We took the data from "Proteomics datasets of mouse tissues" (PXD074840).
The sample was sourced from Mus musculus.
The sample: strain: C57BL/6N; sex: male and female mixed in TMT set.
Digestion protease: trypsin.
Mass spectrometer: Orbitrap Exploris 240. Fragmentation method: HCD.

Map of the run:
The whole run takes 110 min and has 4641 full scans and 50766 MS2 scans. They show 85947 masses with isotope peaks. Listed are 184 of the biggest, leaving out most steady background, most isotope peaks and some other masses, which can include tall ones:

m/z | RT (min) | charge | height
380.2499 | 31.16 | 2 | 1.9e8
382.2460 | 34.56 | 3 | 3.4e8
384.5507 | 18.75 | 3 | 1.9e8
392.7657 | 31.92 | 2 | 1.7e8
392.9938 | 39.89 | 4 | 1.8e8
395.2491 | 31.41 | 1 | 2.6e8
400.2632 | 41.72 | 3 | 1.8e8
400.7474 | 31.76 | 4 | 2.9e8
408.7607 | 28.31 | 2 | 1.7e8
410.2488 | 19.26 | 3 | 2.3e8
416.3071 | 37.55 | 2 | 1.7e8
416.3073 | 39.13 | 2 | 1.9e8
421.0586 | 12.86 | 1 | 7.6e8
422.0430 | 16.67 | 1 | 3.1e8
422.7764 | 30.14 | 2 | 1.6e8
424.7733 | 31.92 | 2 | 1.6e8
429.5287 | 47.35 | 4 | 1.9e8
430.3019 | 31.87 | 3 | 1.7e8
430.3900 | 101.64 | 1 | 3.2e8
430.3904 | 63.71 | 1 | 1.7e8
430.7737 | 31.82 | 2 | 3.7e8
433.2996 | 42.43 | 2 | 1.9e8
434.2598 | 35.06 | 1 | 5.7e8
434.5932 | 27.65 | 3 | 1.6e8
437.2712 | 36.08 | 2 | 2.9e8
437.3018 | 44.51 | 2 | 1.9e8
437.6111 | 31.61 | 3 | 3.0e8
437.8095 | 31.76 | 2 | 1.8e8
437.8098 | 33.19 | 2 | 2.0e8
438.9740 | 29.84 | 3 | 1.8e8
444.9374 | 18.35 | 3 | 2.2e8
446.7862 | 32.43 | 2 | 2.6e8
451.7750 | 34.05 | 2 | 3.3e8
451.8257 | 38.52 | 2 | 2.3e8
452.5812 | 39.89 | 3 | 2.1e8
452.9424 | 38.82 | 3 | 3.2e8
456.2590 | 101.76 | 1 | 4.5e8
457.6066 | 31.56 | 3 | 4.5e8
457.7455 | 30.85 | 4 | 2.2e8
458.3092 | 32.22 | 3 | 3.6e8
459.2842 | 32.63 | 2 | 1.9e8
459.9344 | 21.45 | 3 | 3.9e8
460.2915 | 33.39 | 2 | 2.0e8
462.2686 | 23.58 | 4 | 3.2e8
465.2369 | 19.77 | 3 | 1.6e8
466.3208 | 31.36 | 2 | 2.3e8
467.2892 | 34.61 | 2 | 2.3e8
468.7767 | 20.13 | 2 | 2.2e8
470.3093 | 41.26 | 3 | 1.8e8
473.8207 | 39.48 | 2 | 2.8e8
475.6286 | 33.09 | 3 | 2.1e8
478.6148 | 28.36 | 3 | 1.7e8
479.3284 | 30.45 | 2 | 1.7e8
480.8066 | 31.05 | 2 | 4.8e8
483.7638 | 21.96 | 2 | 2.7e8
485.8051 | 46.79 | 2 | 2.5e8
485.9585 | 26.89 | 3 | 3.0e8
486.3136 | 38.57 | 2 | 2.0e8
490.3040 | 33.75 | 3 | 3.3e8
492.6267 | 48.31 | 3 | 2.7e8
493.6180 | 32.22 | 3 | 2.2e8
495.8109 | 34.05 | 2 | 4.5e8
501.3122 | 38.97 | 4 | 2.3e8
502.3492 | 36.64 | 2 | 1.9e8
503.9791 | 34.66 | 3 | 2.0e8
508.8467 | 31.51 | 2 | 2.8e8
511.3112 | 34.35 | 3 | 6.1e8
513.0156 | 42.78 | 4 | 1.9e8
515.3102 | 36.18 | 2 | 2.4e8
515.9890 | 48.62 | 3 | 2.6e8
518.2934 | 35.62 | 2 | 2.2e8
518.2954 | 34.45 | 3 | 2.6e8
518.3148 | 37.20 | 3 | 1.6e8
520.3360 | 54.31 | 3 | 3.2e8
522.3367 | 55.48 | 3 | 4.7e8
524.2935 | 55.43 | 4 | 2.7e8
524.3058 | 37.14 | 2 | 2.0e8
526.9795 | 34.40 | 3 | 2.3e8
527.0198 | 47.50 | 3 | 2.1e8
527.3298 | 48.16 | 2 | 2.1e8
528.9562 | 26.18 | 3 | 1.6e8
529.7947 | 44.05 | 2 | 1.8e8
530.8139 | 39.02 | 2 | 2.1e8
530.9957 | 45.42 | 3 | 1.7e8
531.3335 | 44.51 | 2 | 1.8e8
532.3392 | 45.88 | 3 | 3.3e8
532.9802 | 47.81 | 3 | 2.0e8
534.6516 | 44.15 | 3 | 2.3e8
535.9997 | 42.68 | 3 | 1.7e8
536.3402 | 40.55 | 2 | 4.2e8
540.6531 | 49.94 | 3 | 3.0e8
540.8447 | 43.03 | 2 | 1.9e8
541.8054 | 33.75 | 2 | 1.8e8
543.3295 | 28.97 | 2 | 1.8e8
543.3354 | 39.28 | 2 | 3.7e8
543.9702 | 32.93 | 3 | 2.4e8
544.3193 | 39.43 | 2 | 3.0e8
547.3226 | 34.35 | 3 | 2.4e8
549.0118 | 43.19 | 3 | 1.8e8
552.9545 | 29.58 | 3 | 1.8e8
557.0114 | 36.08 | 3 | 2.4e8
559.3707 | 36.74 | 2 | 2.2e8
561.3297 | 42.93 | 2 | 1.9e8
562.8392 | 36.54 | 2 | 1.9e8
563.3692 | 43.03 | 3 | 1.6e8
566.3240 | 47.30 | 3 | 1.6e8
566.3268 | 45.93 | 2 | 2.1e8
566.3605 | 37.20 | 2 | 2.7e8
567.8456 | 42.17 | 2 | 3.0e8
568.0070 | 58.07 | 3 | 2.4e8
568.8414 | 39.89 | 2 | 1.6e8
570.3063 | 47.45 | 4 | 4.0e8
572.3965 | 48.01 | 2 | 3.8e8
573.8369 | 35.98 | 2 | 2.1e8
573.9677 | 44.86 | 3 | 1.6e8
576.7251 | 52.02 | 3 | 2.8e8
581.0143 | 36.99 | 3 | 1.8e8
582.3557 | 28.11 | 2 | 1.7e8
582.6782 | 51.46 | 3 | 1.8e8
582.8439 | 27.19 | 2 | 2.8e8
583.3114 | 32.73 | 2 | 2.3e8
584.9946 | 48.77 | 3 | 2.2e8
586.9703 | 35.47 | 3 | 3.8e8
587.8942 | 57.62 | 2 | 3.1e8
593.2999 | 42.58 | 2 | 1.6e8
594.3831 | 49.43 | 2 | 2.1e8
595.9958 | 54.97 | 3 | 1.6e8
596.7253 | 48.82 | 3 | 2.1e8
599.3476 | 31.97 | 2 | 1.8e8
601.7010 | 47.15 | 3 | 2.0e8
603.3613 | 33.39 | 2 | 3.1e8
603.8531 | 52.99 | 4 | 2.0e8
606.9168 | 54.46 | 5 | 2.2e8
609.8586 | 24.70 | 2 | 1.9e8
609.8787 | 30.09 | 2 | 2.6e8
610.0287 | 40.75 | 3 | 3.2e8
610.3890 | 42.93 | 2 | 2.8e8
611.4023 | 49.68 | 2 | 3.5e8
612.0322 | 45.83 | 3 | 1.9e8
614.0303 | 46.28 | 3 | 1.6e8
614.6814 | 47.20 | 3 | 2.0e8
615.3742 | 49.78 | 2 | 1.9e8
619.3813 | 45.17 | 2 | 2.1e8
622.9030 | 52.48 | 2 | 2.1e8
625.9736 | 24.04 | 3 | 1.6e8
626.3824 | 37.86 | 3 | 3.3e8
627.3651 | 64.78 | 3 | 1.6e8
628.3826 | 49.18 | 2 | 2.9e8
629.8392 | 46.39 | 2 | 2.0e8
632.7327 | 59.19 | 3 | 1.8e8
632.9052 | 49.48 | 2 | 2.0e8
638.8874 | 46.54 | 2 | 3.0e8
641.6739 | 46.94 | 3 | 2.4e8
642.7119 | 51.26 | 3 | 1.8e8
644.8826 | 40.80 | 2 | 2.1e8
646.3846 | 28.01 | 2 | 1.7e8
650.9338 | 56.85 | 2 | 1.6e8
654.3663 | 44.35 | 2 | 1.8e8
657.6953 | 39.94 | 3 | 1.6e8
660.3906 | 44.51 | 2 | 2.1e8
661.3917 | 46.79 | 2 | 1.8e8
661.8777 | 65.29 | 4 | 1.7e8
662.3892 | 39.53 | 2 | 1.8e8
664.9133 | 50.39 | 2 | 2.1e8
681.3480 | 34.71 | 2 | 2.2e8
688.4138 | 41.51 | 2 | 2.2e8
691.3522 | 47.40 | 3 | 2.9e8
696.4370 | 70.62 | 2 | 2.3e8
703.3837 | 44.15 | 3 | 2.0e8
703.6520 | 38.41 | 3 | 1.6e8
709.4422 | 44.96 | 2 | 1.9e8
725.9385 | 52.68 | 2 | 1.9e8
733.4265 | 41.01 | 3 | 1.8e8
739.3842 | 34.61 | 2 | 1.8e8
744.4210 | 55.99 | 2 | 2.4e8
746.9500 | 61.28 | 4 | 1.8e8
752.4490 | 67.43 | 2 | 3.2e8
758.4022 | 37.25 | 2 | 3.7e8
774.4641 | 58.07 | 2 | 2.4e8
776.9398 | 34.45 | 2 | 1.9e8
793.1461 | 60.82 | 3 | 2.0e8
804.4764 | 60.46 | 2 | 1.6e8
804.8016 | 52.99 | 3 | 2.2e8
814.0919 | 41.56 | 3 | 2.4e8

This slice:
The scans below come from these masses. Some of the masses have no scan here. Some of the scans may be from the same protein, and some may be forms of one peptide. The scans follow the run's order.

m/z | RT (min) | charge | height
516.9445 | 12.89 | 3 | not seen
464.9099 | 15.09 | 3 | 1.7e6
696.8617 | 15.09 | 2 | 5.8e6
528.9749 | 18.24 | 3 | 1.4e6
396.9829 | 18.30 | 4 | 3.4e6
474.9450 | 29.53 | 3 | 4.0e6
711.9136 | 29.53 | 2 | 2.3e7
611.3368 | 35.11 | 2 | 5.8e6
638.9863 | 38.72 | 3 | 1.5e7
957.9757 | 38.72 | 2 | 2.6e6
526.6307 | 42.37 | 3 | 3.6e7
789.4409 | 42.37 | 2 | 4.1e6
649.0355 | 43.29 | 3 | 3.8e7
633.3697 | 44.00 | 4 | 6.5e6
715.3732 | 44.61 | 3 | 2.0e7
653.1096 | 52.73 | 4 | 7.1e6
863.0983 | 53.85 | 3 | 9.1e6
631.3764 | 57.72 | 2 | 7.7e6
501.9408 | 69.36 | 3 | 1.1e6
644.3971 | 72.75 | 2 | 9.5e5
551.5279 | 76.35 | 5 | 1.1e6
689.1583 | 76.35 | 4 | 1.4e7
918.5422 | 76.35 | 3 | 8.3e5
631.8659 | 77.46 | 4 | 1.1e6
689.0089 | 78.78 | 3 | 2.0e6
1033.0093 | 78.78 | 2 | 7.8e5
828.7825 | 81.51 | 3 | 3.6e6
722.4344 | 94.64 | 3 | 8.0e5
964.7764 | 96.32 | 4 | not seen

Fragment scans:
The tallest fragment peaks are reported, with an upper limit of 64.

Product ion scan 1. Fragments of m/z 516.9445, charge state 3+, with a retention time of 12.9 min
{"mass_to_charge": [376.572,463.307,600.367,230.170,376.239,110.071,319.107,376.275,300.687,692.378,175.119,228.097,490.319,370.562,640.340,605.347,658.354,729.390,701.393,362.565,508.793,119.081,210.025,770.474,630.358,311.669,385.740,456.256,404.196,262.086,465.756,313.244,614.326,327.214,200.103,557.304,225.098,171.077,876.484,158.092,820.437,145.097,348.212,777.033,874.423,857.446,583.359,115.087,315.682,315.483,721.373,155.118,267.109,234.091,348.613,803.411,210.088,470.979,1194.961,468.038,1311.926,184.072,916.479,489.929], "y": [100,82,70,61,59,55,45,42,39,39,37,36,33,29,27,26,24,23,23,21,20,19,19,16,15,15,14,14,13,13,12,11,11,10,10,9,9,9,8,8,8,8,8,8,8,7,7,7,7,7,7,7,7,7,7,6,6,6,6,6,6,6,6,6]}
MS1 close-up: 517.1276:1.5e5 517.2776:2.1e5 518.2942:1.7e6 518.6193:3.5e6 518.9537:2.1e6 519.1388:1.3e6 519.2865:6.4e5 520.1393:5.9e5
ID: RAVETTAQSDNK[+229.1629]
Estimated confidence: 99%
Protein: V-type proton ATPase catalytic subunit A (Atp6v1a, P50516)
Marked peaks:
intact tag 230.170
b3 327.214
y1 376.275
b4 456.256
y2 490.319
b5 557.304
y3 605.347
a6 630.358
b6-H2O 640.340
b6 658.354
y4 692.378
a7 701.393
b7 729.390
y5-NH3 803.411
y5 820.437
b8 857.446

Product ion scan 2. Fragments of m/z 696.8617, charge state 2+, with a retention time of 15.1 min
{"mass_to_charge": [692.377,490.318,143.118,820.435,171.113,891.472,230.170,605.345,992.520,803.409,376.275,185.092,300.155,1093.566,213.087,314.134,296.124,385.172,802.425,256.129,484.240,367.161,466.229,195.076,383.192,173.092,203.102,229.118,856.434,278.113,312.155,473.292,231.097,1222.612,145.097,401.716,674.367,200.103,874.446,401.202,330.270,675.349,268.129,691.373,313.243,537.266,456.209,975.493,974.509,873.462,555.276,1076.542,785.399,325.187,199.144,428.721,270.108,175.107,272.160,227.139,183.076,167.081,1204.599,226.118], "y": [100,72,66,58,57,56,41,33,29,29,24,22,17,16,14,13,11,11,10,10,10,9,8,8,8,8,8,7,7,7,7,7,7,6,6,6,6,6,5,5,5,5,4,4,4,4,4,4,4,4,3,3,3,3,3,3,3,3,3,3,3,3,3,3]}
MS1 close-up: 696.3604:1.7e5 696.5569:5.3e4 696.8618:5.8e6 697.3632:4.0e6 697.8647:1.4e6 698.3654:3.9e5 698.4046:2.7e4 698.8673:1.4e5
Compared with scan 1, this peptide measures about 156.10 Da lighter. Shared peaks include that scan's y1, y2, y3, y4 and y5. Shifted by that mass: that scan's b3 to 171.113 (b2 here), b4 to 300.155 (b3 here), b5 to 401.202 (b4 here).
ID: AVETTAQSDNK[+229.1629]
Estimated confidence: 99%
Protein: V-type proton ATPase catalytic subunit A (Atp6v1a, P50516)
Marked peaks:
a2 143.118
TA-CO internal 145.097
b2 171.113
TA internal 173.092
TT-CO internal 175.107
TT-H2O internal 185.092
AQ internal 200.103
TT internal 203.102
ET-H2O internal 213.087
VE internal 229.118
intact tag 230.170
ET internal 231.097
a3 272.160
b3 300.155
y1 376.275
b4-H2O 383.192
b4 401.202
y5-H2O^2 401.716
y2-NH3 473.292
b5-H2O 484.240
y2 490.318
b6-H2O 555.276
y3 605.345
y4-H2O 674.367
y4-NH3 675.349
y4 692.377
y5-H2O 802.425
y5-NH3 803.409
y5 820.435
y6-H2O 873.462
y6-NH3 874.446
y6 891.472
y7-H2O 974.509
y7-NH3 975.493
y7 992.520
y8-NH3 1076.542
y8 1093.566
y9-H2O 1204.599
y9 1222.612

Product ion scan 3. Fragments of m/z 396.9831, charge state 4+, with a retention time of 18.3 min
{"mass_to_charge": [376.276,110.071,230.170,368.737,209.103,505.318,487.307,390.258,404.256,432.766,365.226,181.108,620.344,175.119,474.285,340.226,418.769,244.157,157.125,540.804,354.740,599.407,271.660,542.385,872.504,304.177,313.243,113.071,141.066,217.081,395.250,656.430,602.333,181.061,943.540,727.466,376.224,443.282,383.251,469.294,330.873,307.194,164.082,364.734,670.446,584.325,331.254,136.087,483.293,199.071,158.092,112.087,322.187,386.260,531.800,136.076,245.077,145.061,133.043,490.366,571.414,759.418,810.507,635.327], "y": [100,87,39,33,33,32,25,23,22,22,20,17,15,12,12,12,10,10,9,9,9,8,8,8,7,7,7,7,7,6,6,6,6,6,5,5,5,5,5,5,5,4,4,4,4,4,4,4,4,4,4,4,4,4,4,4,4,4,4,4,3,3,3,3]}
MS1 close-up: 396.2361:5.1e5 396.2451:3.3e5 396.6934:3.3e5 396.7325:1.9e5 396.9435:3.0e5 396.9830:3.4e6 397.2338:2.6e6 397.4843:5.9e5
ID: HALK[+229.1629]GAGTDEK[+229.1629]
Estimated confidence: 99%
Protein: Annexin A5 (Anxa5, P48036)
Marked peaks:
H immonium 110.071
a2 181.108
TD-H2O internal 199.071
b2 209.103
TD internal 217.081
intact tag 230.170
y2-H2O^2 244.157
DE internal 245.077
b3-H2O 304.177
b3 322.187
b4^2 340.226
b5^2 368.737
y1 376.276
b6-H2O^2 395.250
b6^2 404.256
b7^2 432.766
b8-H2O^2 474.285
b8^2 483.293
y2-H2O 487.307
y2 505.318
b9-H2O^2 531.800
b9^2 540.804
ALK[+229.1629] internal 542.385
ALK[+229.1629]G internal 599.407
y3-H2O 602.333
y3 620.344

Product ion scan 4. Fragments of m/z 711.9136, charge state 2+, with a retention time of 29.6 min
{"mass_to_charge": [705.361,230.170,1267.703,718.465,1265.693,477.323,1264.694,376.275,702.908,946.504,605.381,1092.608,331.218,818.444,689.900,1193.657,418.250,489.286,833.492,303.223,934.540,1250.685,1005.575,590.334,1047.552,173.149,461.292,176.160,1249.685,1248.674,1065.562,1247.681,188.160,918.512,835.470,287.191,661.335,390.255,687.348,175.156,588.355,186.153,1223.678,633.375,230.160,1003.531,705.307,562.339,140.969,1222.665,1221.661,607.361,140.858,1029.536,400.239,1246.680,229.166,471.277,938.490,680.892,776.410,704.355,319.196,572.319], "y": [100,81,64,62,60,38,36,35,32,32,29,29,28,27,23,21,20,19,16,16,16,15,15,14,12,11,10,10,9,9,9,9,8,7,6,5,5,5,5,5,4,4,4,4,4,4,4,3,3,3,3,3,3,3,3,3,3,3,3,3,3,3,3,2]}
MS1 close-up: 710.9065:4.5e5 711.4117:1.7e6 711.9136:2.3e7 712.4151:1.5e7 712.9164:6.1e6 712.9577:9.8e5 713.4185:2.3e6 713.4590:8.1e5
ID: [+229.1629]-TSATDLQTK[+229.1629]
Estimated confidence: 99%
Protein: 3'(2'),5'-bisphosphate nucleotidase 1 (Bpnt1, Q9Z0S1)
Marked peaks:
intact tag 230.170
a1 303.223
b1 331.218
y1 376.275
a2 390.255
b2-H2O 400.239
b2 418.250
a3 461.292
b3-H2O 471.277
y2 477.323
b3 489.286
a4 562.339
b4-H2O 572.319
y3-NH3 588.355
b4 590.334
y3 605.381
b5-H2O 687.348
precursor-H2O^2 702.908
b5 705.361
y4 718.465
b6 818.444
y5 833.492
a7 918.512
y6 934.540
b7 946.504
y7 1005.575
b8-H2O 1029.536
b8 1047.552
y8 1092.608

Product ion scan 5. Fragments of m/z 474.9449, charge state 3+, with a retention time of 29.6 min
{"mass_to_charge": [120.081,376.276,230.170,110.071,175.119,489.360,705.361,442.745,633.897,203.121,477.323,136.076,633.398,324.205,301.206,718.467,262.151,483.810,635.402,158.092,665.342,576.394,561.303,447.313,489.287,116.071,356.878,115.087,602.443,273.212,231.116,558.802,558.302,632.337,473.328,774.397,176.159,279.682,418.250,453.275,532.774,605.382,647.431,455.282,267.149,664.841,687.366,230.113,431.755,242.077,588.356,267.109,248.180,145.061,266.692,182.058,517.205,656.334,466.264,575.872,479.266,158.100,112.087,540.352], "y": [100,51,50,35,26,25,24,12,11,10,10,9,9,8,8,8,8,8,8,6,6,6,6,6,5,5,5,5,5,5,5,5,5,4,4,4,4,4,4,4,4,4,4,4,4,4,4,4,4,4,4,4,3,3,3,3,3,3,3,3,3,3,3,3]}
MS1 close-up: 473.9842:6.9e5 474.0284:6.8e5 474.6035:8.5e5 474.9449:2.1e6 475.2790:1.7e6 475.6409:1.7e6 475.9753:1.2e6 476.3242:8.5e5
The same neutral mass as scan 4, at another charge and at about the same time. Shared peaks include that scan's b2, b3, b5, y1, y2, y3 and y4.
ID: [+229.1629]-TSATDLQTK[+229.1629]
Estimated confidence: 99%
Protein: 3'(2'),5'-bisphosphate nucleotidase 1 (Bpnt1, Q9Z0S1)
Marked peaks:
intact tag 230.170
y1 376.276
b2 418.250
y2 477.323
b3 489.287
y3-NH3 588.356
y3 605.382
b5 705.361
y4 718.467

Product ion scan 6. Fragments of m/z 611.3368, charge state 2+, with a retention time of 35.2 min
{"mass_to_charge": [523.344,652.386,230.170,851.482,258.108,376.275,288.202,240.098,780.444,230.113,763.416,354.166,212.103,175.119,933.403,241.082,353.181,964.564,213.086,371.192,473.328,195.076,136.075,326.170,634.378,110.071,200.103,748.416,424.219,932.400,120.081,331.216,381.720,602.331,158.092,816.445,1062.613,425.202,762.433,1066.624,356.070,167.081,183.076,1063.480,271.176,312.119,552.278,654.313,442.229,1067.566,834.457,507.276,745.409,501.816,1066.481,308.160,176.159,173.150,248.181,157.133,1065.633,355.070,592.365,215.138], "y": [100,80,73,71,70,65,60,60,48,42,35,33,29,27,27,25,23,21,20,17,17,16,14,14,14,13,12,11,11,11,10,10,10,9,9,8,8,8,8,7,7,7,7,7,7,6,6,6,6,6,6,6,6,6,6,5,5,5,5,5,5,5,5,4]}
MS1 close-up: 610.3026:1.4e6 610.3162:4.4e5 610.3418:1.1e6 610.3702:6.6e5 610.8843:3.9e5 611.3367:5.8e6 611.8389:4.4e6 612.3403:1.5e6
ID: QEIAQEFK[+229.1629]
Estimated confidence: 99%
Protein: Annexin A5 (Anxa5, P48036)
Marked peaks:
F immonium 120.081
AQ internal 200.103
a2 230.113
intact tag 230.170
b2-H2O 240.098
b2-NH3 241.082
b2 258.108
b3-H2O 353.181
b3-NH3 354.166
b3 371.192
y1 376.275
y4-H2O^2 381.720
b4-H2O 424.219
b4-NH3 425.202
b4 442.229
y2 523.344
b5-H2O 552.278
precursor-H2O^2 602.331
y3-H2O 634.378
y3 652.386
y4-H2O 762.433
y4-NH3 763.416
y4 780.444
y5-NH3 834.457
y5 851.482
y6 964.564

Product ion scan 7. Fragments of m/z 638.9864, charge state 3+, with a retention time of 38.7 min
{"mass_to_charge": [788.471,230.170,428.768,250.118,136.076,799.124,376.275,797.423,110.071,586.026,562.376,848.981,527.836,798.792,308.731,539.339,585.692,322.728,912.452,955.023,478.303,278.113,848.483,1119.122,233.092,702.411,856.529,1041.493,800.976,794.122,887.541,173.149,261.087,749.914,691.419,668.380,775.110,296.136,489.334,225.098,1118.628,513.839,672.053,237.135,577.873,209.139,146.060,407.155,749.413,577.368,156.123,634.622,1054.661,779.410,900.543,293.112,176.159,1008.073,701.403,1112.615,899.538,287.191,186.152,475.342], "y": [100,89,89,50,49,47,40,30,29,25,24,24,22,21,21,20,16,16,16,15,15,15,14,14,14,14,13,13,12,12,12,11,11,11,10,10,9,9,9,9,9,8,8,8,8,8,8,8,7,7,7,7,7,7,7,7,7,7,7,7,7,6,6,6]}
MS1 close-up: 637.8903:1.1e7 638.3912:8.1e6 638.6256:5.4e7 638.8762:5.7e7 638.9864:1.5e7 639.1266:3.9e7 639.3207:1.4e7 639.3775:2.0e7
ID: NYEYYASHVPESVK[+229.1629]
Estimated confidence: 99%
Protein: 3'(2'),5'-bisphosphate nucleotidase 1 (Bpnt1, Q9Z0S1)
Marked peaks:
H immonium 110.071
Y immonium 136.076
intact tag 230.170
a2 250.118
b2-NH3 261.087
b2 278.113
ASH internal 296.136
y1 376.275
b3 407.155
y2 475.342
y3 562.376
y4 691.419
y5 788.471
y6 887.541

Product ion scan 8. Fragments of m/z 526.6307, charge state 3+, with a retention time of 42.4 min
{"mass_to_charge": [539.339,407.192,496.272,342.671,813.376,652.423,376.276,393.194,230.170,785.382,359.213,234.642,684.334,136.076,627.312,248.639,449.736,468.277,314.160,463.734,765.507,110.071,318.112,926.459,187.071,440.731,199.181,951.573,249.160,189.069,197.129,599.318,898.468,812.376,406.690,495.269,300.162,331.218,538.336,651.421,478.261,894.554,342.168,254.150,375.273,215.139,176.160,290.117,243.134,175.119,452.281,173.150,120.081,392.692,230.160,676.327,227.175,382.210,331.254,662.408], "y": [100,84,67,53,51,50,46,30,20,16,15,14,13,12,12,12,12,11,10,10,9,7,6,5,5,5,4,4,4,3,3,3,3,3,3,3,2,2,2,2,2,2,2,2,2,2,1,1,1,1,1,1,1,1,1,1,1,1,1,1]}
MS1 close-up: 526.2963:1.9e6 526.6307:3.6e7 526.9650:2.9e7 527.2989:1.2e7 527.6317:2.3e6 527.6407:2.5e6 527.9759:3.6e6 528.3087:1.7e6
ID: [+229.1629]-EHMGEILYK[+229.1629]
Estimated confidence: 99%
Protein: V-type proton ATPase catalytic subunit A (Atp6v1a, P50516)
Marked peaks:
H immonium 110.071
Y immonium 136.076
GE internal 187.071
MG internal 189.069
IL-CO internal 199.181
EI-CO internal 215.139
IL internal 227.175
intact tag 230.170
EI internal 243.134
b2^2 248.639
b3^2 314.160
MGE internal 318.112
a1 331.218
b4^2 342.671
b1 359.213
y1 376.276
b5^2 407.192
b6^2 463.734
a2 468.277
b2-H2O 478.261
b2 496.272
y2 539.339
a3 599.318
b3 627.312
y3 652.423
b4 684.334
y4 765.507
a5 785.382
b5 813.376
y5 894.554
a6 898.468
b6 926.459
y6 951.573

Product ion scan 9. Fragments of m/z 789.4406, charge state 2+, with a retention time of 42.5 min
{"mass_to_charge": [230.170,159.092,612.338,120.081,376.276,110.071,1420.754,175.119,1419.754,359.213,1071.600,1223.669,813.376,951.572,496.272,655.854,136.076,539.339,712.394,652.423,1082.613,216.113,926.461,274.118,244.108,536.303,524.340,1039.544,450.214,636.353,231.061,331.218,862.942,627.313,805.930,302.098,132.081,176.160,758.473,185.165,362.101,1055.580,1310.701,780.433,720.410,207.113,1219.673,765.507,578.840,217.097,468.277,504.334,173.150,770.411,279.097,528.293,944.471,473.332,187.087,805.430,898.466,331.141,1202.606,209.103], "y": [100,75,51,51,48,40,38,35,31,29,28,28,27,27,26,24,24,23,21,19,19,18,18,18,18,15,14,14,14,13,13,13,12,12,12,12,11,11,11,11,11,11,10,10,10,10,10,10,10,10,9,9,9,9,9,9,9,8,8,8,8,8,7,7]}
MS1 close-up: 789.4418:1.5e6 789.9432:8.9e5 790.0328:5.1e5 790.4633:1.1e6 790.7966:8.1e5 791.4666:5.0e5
Same neutral mass as scan 8, in a different charge state and at about the same time. Shared peaks include scan 8's b3, b5, b6, y1, y2, y3, y4 and y6.
ID: [+229.1629]-EHMGEILYK[+229.1629]
Estimated confidence: 99%
Protein: V-type proton ATPase catalytic subunit A (Atp6v1a, P50516)
Marked peaks:
H immonium 110.071
Y immonium 136.076
intact tag 230.170
a1 331.218
b1 359.213
y1 376.276
a2 468.277
b2 496.272
y2 539.339
b3 627.313
y3 652.423
y4 765.507
precursor-H2O^2 780.433
b5 813.376
a6 898.466
b6 926.461
y6 951.572
b7 1039.544
y7 1082.613
b8 1202.606
y8 1219.673

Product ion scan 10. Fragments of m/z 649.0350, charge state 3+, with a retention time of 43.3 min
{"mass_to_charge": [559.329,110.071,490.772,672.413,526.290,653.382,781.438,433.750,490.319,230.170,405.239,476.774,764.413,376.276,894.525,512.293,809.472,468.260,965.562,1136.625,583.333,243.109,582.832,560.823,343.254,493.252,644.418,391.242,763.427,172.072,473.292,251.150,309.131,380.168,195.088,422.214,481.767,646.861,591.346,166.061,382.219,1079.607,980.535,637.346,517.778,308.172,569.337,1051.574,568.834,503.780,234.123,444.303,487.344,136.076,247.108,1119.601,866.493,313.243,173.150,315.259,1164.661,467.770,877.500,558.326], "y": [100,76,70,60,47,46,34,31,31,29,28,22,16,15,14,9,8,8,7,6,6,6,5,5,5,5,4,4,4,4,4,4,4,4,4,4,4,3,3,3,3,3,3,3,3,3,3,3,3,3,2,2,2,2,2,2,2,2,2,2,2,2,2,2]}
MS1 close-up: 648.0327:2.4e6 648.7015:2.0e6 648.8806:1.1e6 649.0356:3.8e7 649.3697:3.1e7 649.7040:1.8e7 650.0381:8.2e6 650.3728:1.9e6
ID: [+229.1629]-LTDIHGNALQYNK[+229.1629]
Estimated confidence: 99%
Protein: 3'(2'),5'-bisphosphate nucleotidase 1 (Bpnt1, Q9Z0S1)
Marked peaks:
H immonium 110.071
Y immonium 136.076
GN internal 172.072
HG internal 195.088
intact tag 230.170
GNA internal 243.109
IH internal 251.150
IHG internal 308.172
HGN internal 309.131
a1 315.259
b1 343.254
y1 376.276
HGNA internal 380.168
b5^2 405.239
IHGN internal 422.214
b6^2 433.750
b2 444.303
y2-NH3 473.292
b7-H2O^2 481.767
y2 490.319
b7^2 490.772
b8-NH3^2 517.778
b8^2 526.290
b3 559.329
b9^2 582.832
b9^2 M+1 583.333
y9^2 637.346
a4 644.418
b10^2 646.861
y3 653.382
b4 672.413
y4-H2O 763.427
y4-NH3 764.413
y4 781.438
b5 809.472
b6 866.493
y5-NH3 877.500
y5 894.525
y6 965.562
b7 980.535
b8 1051.574
y7 1079.607
y8-NH3 1119.601
y8 1136.625
b9 1164.661

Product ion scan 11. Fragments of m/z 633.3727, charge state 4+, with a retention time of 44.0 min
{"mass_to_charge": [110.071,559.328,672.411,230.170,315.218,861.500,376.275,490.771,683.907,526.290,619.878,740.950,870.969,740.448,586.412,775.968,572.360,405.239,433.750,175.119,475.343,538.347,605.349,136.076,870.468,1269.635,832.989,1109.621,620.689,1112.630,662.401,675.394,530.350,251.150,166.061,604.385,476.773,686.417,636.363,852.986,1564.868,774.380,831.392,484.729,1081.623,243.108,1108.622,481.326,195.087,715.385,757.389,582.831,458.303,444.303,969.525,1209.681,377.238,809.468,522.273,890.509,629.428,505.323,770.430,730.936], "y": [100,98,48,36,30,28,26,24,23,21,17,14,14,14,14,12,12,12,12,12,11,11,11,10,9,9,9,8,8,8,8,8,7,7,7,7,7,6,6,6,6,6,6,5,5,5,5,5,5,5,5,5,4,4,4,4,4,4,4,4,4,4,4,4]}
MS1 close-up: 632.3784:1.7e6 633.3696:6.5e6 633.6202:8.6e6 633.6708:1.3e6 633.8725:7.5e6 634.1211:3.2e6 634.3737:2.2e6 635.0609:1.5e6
Against scan 10, the neutral mass is about 585.38 Da heavier. Recurring here: that scan's b4, b5, b5^2, b6^2, b7^2, b8^2, b9^2 and y1.
ID: [+229.1629]-LTDIHGNALQYNK[+229.1629]EVK[+229.1629]
Estimated confidence: 99%
Protein: 3'(2'),5'-bisphosphate nucleotidase 1 (Bpnt1, Q9Z0S1)
Marked peaks:
H immonium 110.071
Y immonium 136.076
HG internal 195.087
intact tag 230.170
GNA internal 243.108
IH internal 251.150
y1 376.275
b5^2 405.239
b6^2 433.750
b2 444.303
y2 475.343
y4^2 481.326
b7^2 490.771
b8^2 526.290
y5^2 538.347
b3 559.328
b9^2 582.831
y3 604.385
y6^2 619.878
b4 672.411
y7-NH3^2 675.394
y7^2 683.907
y8^2 740.448
y8^2 M+1 740.950
y9^2 775.968
b5 809.468
y10^2 832.989
y11-NH3^2 852.986
y11^2 861.500

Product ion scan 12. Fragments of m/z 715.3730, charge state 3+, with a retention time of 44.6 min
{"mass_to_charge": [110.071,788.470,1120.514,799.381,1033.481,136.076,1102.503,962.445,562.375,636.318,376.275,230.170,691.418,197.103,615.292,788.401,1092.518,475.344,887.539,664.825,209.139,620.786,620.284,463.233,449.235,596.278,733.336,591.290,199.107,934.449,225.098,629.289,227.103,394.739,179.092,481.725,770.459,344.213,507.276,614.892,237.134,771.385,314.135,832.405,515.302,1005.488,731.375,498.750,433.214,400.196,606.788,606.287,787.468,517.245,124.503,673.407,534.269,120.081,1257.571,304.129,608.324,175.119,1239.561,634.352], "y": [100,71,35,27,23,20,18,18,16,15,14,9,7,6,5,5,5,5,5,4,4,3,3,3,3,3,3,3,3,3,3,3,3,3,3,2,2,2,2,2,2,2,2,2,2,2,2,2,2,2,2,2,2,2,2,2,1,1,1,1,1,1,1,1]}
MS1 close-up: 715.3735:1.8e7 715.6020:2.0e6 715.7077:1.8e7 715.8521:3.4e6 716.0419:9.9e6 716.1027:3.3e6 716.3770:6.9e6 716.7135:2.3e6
Against scan 7, the neutral mass is about 229.16 Da heavier. Shared peaks include that scan's y1, y2, y3, y4, y5 and y6. Moved by the same mass: that scan's b2 to 507.276, b3 to 636.318.
ID: [+229.1629]-NYEYYASHVPESVK[+229.1629]
Estimated confidence: 99%
Protein: 3'(2'),5'-bisphosphate nucleotidase 1 (Bpnt1, Q9Z0S1)
Marked peaks:
H immonium 110.071
Y immonium 136.076
SH-CO internal 197.103
PE-CO internal 199.107
HV-CO internal 209.139
SH internal 225.098
PE internal 227.103
intact tag 230.170
HV internal 237.134
PES internal 314.135
b1 344.213
y1 376.275
y5^2 394.739
HVPE internal 463.233
y2 475.344
b2 507.276
y3 562.375
a3 608.324
b8-H2O^2 620.284
b8-H2O^2 M+1 620.786
b8^2 629.289
b3 636.318
y4-H2O 673.407
y4 691.418
y5-H2O 770.459
a4 771.385
y5 788.470
b4 799.381
y6 887.539
a5 934.449
b5 962.445
a6 1005.488
b6 1033.481
a7 1092.518
b7-H2O 1102.503
b7 1120.514
b8-H2O 1239.561
b8 1257.571
Likely also present: [+229.1629]-GIDSEGHAANFVETEQIVHYSGNR, charge 4, m/z 715.60; its peaks: y1 175.119, y4 433.214, b3 515.302, y5 596.278, b5 731.375, y6 733.336, b6 788.401, y7 832.405

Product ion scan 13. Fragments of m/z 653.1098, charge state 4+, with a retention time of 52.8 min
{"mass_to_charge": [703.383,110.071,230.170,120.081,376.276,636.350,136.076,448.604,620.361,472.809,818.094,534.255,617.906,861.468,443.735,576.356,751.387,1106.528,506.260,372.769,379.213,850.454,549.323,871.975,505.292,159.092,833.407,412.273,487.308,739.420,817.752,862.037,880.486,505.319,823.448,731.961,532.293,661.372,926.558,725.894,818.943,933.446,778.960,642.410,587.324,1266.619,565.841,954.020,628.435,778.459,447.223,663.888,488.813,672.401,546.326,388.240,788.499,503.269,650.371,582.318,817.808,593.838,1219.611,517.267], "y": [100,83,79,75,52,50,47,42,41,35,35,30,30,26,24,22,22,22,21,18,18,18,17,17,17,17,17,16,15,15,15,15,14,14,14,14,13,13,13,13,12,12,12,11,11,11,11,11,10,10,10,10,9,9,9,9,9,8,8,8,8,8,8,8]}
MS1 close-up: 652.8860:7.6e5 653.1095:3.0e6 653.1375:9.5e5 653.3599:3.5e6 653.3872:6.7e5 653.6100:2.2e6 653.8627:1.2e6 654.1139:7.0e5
ID: [+229.1629]-GTVTDFPGFDGRADAEVLRK[+229.1629]
Estimated confidence: 90%
Protein: Annexin A5 (Anxa5, P48036)
Marked peaks:
F immonium 120.081
intact tag 230.170
y4^2 372.769
y1 376.276
b2 388.240
y10^3 448.604
y6^2 472.809
b3 487.308
y8^2 565.841
y14^3 587.324
y3-NH3 628.435
y15^3 636.350
y10-NH3^2 663.888
y10^2 672.401
b5 703.383
y13-NH3^2 823.448
b14^2 833.407
b6 850.454
y14-NH3^2 871.975
y14^2 880.486
b16^2 933.446
y15^2 954.020
b10 1266.619

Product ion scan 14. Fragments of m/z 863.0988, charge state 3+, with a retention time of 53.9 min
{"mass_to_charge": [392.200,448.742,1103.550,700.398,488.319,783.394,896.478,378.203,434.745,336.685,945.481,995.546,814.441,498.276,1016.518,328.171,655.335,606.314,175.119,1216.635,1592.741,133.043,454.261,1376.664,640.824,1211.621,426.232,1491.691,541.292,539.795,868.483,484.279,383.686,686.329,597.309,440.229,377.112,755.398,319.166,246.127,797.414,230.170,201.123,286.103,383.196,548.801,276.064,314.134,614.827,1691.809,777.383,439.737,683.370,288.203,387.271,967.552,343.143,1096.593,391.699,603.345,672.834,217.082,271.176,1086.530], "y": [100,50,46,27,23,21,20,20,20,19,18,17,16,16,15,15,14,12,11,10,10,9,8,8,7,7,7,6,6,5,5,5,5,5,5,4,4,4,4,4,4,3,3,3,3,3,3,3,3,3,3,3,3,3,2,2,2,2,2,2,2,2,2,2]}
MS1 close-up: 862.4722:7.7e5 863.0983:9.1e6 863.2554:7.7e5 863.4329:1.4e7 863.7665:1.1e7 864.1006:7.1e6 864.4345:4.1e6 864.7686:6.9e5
ID: [+229.1629]-SHSNQLVTDC[+57.0215]ISAMNPDTVLR
Estimated confidence: 99%
Protein: 3'(2'),5'-bisphosphate nucleotidase 1 (Bpnt1, Q9Z0S1)
Marked peaks:
C(cam) immonium 133.043
y1 175.119
VT internal 201.123
TD internal 217.082
intact tag 230.170
y2-NH3 271.176
DC[+57.0215] internal 276.064
y2 288.203
PDT internal 314.134
b4-H2O^2 319.166
b4^2 328.171
MNP internal 343.143
TDC[+57.0215] internal 377.112
b5-H2O^2 383.196
b5-NH3^2 383.686
y3 387.271
b5^2 392.200
b6-H2O^2 439.737
b6-NH3^2 440.229
b6^2 448.742
b2 454.261
y4 488.319
b7^2 498.276
b8-H2O^2 539.795
b3 541.292
b8^2 548.801
b9-H2O^2 597.309
y5 603.345
b9^2 606.314
b4 655.335
y6-NH3 683.370
b10^2 686.329
y6 700.398
a5 755.398
b12-H2O^2 777.383
b5 783.394
y7-NH3 797.414
y7 814.441
a6 868.483
b6 896.478
y8 945.481
a7 967.552
b7 995.546
y9 1016.518
y10-NH3 1086.530
b8 1096.593
y10 1103.550
b9 1211.621
y11 1216.635
y12 1376.664
y13 1491.691
y14 1592.741
y15 1691.809

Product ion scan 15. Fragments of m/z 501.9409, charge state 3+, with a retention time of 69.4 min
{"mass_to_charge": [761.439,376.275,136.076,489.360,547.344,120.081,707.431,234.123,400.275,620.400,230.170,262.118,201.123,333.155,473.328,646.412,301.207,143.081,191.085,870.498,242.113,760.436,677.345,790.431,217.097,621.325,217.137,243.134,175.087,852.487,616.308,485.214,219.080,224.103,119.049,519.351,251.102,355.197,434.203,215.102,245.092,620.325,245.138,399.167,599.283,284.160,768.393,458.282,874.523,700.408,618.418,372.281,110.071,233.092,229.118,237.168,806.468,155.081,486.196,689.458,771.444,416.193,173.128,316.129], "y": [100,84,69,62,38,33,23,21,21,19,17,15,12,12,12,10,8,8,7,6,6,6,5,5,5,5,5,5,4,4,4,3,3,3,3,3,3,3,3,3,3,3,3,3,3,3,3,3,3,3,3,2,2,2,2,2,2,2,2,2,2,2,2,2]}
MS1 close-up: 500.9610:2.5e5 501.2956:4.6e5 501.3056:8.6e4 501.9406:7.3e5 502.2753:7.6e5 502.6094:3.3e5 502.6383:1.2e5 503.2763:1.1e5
ID: NFATSLYSMIK[+229.1629]
Estimated confidence: 99%
Protein: Annexin A5 (Anxa5, P48036)
Marked peaks:
F immonium 120.081
Y immonium 136.076
SL-CO internal 173.128
SM-CO internal 191.085
SL internal 201.123
SM internal 219.080
intact tag 230.170
YS-H2O internal 233.092
a2 234.123
b2-NH3 245.092
YS internal 251.102
b2 262.118
b3-NH3 316.129
b3 333.155
y1 376.275
b4-H2O 416.193
b4 434.203
y2 489.360
b6-H2O 616.308
y3 620.400
y4 707.431
y5-H2O 852.487
y5 870.498

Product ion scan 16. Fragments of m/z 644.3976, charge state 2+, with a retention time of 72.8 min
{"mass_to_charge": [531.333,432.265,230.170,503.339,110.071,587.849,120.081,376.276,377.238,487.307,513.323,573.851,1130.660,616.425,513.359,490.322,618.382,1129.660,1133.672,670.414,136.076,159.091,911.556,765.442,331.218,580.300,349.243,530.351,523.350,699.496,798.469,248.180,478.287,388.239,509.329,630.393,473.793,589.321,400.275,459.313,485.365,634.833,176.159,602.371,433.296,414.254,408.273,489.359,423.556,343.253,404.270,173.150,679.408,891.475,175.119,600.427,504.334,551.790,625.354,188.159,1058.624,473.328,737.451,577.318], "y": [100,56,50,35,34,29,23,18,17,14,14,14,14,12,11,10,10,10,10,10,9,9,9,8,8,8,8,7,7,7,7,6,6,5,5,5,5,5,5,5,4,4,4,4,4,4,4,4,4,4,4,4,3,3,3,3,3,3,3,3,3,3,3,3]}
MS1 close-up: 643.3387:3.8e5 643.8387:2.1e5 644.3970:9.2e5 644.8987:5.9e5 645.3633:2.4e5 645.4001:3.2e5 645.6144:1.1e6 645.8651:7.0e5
ID: [+229.1629]-GIAFFFK[+229.1629]
Estimated confidence: 90%
Protein: Matrix metalloproteinase-20 (Mmp20, P57748)
Marked peaks:
F immonium 120.081
intact tag 230.170
y1 376.276
b2 400.275
y2 523.350
b4 618.382
y3 670.414
a5 737.451
b5 765.442

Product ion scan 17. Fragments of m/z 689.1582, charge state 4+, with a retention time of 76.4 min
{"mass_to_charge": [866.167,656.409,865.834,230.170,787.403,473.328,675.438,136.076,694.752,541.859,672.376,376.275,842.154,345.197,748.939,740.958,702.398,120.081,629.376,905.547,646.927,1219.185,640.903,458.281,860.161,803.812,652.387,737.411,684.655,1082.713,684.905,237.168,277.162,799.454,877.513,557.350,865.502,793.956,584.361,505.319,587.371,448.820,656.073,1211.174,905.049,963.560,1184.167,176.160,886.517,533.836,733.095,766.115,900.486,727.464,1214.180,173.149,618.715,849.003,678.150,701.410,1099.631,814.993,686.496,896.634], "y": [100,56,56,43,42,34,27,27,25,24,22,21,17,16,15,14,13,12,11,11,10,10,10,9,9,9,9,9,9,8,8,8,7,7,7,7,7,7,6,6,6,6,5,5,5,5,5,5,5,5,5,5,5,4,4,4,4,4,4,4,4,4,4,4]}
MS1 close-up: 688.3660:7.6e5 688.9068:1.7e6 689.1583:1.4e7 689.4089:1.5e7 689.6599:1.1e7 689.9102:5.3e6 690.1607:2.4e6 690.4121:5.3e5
ID: [+229.1629]-DLVDDLK[+229.1629]SELTGK[+229.1629]FEK[+229.1629]
Estimated confidence: 99%
Protein: Annexin A5 (Anxa5, P48036)
Marked peaks:
F immonium 120.081
intact tag 230.170
b1 345.197
y1 376.275
b2 458.281
y2 505.319
y5^2 533.836
b3 557.350
y6^2 584.361
y10^3 618.715
b7^2 629.376
y7^2 640.903
y3 652.387
y11^3 656.409
b4 672.376
precursor-H2O^4 684.655
precursor-NH3^4 684.905
y12^3 694.752
b13^3 701.410
y13^3 733.095
b9^2 737.411
y9^2 748.939
y14^3 766.115
b5 787.403
b10^2 793.956
y15^3 803.812
b6 900.486

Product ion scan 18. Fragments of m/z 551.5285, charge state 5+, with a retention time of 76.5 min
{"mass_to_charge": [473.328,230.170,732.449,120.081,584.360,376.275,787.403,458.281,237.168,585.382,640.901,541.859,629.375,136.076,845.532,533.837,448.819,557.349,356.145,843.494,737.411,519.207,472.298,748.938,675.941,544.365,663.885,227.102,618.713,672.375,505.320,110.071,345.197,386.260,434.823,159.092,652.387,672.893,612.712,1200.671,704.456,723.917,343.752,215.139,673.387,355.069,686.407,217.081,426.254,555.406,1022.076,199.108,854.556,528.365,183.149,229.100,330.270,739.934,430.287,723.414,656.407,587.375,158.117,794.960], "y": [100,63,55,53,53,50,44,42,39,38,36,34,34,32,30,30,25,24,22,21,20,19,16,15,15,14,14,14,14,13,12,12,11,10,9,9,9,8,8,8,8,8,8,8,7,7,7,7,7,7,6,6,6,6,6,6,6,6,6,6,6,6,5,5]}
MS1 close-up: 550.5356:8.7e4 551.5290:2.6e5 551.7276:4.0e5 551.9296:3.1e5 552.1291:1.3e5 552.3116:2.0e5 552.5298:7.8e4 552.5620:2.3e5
The same neutral mass as scan 17, at another charge and at about the same time. Recurring here: scan 17's y2, y3, y5^2, y6^2, y7^2, y9^2, y10^3 and y11^3.
ID: [+229.1629]-DLVDDLK[+229.1629]SELTGK[+229.1629]FEK[+229.1629]
Estimated confidence: 99%
Protein: Annexin A5 (Anxa5, P48036)
Marked peaks:
F immonium 120.081
LT internal 215.139
SE internal 217.081
intact tag 230.170
b1 345.197
y1 376.275
a2 430.287
b2 458.281
y2 505.320
y5^2 533.837
b3 557.349
y6^2 584.360
y10^3 618.713
b7^2 629.375
y7^2 640.901
y3 652.387
y11^3 656.407
b8-H2O^2 663.885
b4 672.375
b8^2 672.893
b9^2 737.411
y9-H2O^2 739.934
y9^2 748.938
b5 787.403
Likely also present: [+229.1629]-LELFLPEEYPMAAPK[+229.1629], charge 4, m/z 552.31; its peaks: b2 472.298, y2 473.328, y3 544.365, b3 585.382, b4 732.449, y6 843.494, b5 845.532, b8 1200.671

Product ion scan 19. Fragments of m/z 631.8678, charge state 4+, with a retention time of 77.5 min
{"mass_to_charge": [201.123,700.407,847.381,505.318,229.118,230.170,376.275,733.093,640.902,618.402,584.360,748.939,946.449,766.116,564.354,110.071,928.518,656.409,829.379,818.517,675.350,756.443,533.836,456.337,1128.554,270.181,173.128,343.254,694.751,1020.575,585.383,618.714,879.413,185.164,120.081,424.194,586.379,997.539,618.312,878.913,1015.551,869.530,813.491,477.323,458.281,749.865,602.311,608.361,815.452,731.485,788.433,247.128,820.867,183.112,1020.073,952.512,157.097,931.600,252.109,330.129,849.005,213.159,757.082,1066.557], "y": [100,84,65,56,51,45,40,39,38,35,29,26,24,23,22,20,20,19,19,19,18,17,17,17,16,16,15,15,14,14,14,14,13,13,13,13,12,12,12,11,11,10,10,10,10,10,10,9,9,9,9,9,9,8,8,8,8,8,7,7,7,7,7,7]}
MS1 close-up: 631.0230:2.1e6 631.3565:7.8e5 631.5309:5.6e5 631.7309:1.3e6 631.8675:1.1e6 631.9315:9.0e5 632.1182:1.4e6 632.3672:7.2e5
Relative to scan 17, this peptide measures about 229.16 Da lighter. Recurring here: scan 17's y6^2, y7^2, y9^2, y10^3, y11^3, y12^3, y13^3 and y14^3. Shifted by that mass: scan 17's b2 to 229.118.
ID: DLVDDLK[+229.1629]SELTGK[+229.1629]FEK[+229.1629]
Estimated confidence: 99%
Protein: Annexin A5 (Anxa5, P48036)
Marked peaks:
F immonium 120.081
a2 201.123
b2 229.118
intact tag 230.170
VDD internal 330.129
y1 376.275
y2 505.318
y5^2 533.836
y6^2 584.360
DLK[+229.1629] internal 586.379
y10^3 618.714
y7^2 640.902
y11^3 656.409
y12^3 694.751
y13^3 733.093
y9^2 748.939
y14^3 766.116
b13-NH3^2 928.518

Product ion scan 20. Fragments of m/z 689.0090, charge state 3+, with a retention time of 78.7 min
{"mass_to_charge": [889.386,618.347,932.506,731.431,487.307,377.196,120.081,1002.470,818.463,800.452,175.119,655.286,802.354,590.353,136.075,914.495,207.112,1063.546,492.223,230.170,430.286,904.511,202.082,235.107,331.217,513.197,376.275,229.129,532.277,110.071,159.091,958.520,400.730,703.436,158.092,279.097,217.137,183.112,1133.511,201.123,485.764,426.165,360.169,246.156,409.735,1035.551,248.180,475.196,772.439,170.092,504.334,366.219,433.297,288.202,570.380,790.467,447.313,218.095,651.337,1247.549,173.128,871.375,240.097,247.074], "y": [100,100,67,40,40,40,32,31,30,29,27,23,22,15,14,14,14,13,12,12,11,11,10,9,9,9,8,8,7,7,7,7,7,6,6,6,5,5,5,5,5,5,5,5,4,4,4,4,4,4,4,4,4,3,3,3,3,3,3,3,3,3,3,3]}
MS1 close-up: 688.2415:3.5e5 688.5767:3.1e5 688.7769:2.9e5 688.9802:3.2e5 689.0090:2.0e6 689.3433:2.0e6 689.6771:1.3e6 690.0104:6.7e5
ID: [+229.1629]-TVGMLSNMISFYDMAR
Estimated confidence: 99%
Protein: V-type proton ATPase catalytic subunit A (Atp6v1a, P50516)
Marked peaks:
F immonium 120.081
Y immonium 136.075
y1-NH3 158.092
LS-CO internal 173.128
y1 175.119
LS-H2O internal 183.112
LS internal 201.123
SN internal 202.082
SF-CO internal 207.112
y2-NH3 229.129
intact tag 230.170
SF internal 235.107
y2 246.156
DM internal 247.074
YD internal 279.097
b1 331.217
y3-NH3 360.169
y3 377.196
FYD internal 426.165
b2 430.286
y4-NH3 475.196
b3 487.307
y4 492.223
SFYD internal 513.197
a4 590.353
b4 618.347
y5 655.286
a5 703.436
b5 731.431
a6 790.467
b6-H2O 800.452
y6 802.354
b6 818.463
y7-H2O 871.375
y7 889.386
a7 904.511
b7-H2O 914.495
b7 932.506
y8 1002.470
a8 1035.551
b8 1063.546
y9 1133.511
y10 1247.549

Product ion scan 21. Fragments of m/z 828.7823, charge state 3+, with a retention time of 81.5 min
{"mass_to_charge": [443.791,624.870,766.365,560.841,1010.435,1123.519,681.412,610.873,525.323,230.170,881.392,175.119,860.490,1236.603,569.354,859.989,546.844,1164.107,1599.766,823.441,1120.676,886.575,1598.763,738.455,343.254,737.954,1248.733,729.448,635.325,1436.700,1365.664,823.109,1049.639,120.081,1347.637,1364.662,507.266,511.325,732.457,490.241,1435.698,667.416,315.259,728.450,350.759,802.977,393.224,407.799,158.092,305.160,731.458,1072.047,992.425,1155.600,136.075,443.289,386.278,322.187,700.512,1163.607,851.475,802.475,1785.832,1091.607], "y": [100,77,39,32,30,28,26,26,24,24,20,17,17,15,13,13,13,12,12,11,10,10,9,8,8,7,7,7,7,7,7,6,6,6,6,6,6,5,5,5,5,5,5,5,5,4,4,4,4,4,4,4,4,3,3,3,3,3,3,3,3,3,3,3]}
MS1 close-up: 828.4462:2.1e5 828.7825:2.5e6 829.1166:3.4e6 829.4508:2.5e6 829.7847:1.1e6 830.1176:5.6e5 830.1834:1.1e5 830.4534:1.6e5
ID: [+229.1629]-IK[+229.1629]ADYAQLLEDMQNAFR
Estimated confidence: 99%
Protein: V-type proton ATPase catalytic subunit A (Atp6v1a, P50516)
Marked peaks:
F immonium 120.081
Y immonium 136.075
y1-NH3 158.092
y1 175.119
intact tag 230.170
y2-NH3 305.160
a1 315.259
y2 322.187
b1 343.254
b2^2 350.759
b3^2 386.278
y3 393.224
b4^2 443.791
y4-NH3 490.241
y4 507.266
b5^2 525.323
b6^2 560.841
b7^2 624.870
y5 635.325
b8^2 681.412
b2 700.512
b9-NH3^2 729.448
b9^2 737.954
b9^2 M+1 738.455
y6 766.365
b10^2 802.475
b10^2 M+1 802.977
precursor-NH3^3 823.109
precursor-NH3^3 M+1 823.441
b11-NH3^2 851.475
b11^2 859.989
b11^2 M+1 860.490
y7 881.392
b4 886.575
y8-H2O 992.425
y8 1010.435
b5 1049.639
b6 1120.676
y9 1123.519
y10 1236.603
b7 1248.733
y11-NH3 1347.637
y11 1364.662
y11 M+1 1365.664
y12 1435.698
y12 M+1 1436.700
y13 1598.763
y13 M+1 1599.766

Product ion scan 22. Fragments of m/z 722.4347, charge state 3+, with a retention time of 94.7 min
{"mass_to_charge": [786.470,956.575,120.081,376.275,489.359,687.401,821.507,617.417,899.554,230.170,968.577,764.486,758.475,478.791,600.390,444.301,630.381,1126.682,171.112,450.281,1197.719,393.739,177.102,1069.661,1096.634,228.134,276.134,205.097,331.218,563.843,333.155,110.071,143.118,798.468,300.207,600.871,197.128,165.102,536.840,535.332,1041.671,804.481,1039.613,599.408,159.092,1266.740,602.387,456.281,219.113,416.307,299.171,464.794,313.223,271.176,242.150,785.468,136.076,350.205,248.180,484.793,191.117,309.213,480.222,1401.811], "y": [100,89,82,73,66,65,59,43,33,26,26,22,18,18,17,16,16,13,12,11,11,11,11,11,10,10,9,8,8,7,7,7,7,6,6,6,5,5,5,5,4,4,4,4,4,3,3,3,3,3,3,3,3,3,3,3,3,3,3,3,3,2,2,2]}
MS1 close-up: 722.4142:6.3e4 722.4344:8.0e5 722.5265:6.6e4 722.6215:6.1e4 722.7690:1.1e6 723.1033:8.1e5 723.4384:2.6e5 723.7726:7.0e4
ID: [+229.1629]-TIWGVLGLGAFGFQLK[+229.1629]
Estimated confidence: 99%
Protein: 3'(2'),5'-bisphosphate nucleotidase 1 (Bpnt1, Q9Z0S1)
Marked peaks:
F immonium 120.081
LG-CO internal 143.118
W immonium 159.092
LG internal 171.112
FG-CO internal 177.102
AF-CO internal 191.117
FG internal 205.097
AF internal 219.113
GLG internal 228.134
intact tag 230.170
QL internal 242.150
FQ internal 276.134
GLGA internal 299.171
y3^2 309.213
b1 331.218
GFQ internal 333.155
y1 376.275
a2 416.307
b2 444.301
FGFQ internal 480.222
y6^2 484.793
y2 489.359
y3-H2O 599.408
y3-NH3 600.390
a3 602.387
y3 617.417
b3 630.381
b4 687.401
a5 758.475
y4 764.486
b5 786.470
y5-NH3 804.481
y5 821.507
b6 899.554
b7 956.575
y6 968.577
y7 1039.613
a8 1041.671
b8 1069.661
y8 1096.634
b9 1126.682
b10 1197.719
y10 1266.740
b12 1401.811

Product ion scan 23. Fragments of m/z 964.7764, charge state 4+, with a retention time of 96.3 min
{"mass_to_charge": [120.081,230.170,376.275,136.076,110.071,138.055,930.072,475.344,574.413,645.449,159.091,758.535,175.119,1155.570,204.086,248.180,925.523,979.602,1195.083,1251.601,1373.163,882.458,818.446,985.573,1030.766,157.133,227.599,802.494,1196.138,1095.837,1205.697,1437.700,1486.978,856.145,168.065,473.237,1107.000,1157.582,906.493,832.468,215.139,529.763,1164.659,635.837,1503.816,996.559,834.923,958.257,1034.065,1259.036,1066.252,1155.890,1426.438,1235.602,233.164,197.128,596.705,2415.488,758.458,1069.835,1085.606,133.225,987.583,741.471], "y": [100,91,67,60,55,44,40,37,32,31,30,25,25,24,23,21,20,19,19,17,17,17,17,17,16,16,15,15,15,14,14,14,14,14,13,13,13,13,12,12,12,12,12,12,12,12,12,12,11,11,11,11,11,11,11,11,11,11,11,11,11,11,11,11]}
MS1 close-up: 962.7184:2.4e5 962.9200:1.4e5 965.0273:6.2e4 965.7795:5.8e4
ID: [+229.1629]-YMTISGFQIEETIDRETSGNLEQLLLAVVK[+229.1629]
Estimated confidence: 90%
Protein: Annexin A5 (Anxa5, P48036)
Marked peaks:
F immonium 120.081
Y immonium 136.076
intact tag 230.170
y1 376.275
y2 475.344
y3 574.413
y4 645.449
y5 758.535
b6 882.458
b8 1157.582
y19^2 1164.659
b20^2 1251.601

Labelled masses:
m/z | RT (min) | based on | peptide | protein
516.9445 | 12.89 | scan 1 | RAVETTAQSDNK[+229.1629] | Atp6v1a
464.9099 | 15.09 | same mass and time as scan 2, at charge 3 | AVETTAQSDNK[+229.1629] | Atp6v1a
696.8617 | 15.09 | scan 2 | AVETTAQSDNK[+229.1629] | Atp6v1a
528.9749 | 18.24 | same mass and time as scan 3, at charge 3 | HALK[+229.1629]GAGTDEK[+229.1629] | Anxa5
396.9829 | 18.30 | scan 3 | HALK[+229.1629]GAGTDEK[+229.1629] | Anxa5
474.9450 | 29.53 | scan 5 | [+229.1629]-TSATDLQTK[+229.1629] | Bpnt1
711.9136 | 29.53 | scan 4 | [+229.1629]-TSATDLQTK[+229.1629] | Bpnt1
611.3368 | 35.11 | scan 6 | QEIAQEFK[+229.1629] | Anxa5
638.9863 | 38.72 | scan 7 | NYEYYASHVPESVK[+229.1629] | Bpnt1
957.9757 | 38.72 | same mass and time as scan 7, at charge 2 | NYEYYASHVPESVK[+229.1629] | Bpnt1
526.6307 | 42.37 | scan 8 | [+229.1629]-EHMGEILYK[+229.1629] | Atp6v1a
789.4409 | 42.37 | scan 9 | [+229.1629]-EHMGEILYK[+229.1629] | Atp6v1a
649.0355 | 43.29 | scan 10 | [+229.1629]-LTDIHGNALQYNK[+229.1629] | Bpnt1
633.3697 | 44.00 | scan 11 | [+229.1629]-LTDIHGNALQYNK[+229.1629]EVK[+229.1629] | Bpnt1
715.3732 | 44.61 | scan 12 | [+229.1629]-NYEYYASHVPESVK[+229.1629] | Bpnt1
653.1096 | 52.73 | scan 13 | [+229.1629]-GTVTDFPGFDGRADAEVLRK[+229.1629] | Anxa5
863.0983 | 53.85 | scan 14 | [+229.1629]-SHSNQLVTDC[+57.0215]ISAMNPDTVLR | Bpnt1
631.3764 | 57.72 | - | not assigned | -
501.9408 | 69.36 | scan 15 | NFATSLYSMIK[+229.1629] | Anxa5
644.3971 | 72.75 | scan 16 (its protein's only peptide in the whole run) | [+229.1629]-GIAFFFK[+229.1629] | Mmp20 (rests on one peptide)
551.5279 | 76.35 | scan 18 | [+229.1629]-DLVDDLK[+229.1629]SELTGK[+229.1629]FEK[+229.1629] | Anxa5
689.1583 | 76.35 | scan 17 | [+229.1629]-DLVDDLK[+229.1629]SELTGK[+229.1629]FEK[+229.1629] | Anxa5
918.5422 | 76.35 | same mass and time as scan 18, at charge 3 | [+229.1629]-DLVDDLK[+229.1629]SELTGK[+229.1629]FEK[+229.1629] | Anxa5
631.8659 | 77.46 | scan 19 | DLVDDLK[+229.1629]SELTGK[+229.1629]FEK[+229.1629] | Anxa5
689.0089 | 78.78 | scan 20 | [+229.1629]-TVGMLSNMISFYDMAR | Atp6v1a
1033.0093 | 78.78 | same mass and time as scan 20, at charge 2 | [+229.1629]-TVGMLSNMISFYDMAR | Atp6v1a
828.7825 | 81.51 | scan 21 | [+229.1629]-IK[+229.1629]ADYAQLLEDMQNAFR | Atp6v1a
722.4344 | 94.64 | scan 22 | [+229.1629]-TIWGVLGLGAFGFQLK[+229.1629] | Bpnt1
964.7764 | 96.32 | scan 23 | [+229.1629]-YMTISGFQIEETIDRETSGNLEQLLLAVVK[+229.1629] | Anxa5

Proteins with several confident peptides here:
- Scans 1, 2, 8, 9, 20 and 21: 5 peptides of V-type proton ATPase catalytic subunit A (Atp6v1a, P50516). These scans cover residues 537-564, 572-580 and 597-613 of its 617 residues.
- Scans 3, 6, 13, 15, 17, 18, 19 and 23: 6 peptides of Annexin A5 (Anxa5, P48036). These scans cover residues 5-24, 49-56, 62-77, 96-106, 211-240 and 289-299 of its 319 residues.
- Scans 4, 5, 7, 10, 11, 12, 14 and 22: 6 peptides of 3'(2'),5'-bisphosphate nucleotidase 1 (Bpnt1, Q9Z0S1). These scans cover residues 41-49, 168-183, 197-217, 262-277 and 290-303 of its 308 residues.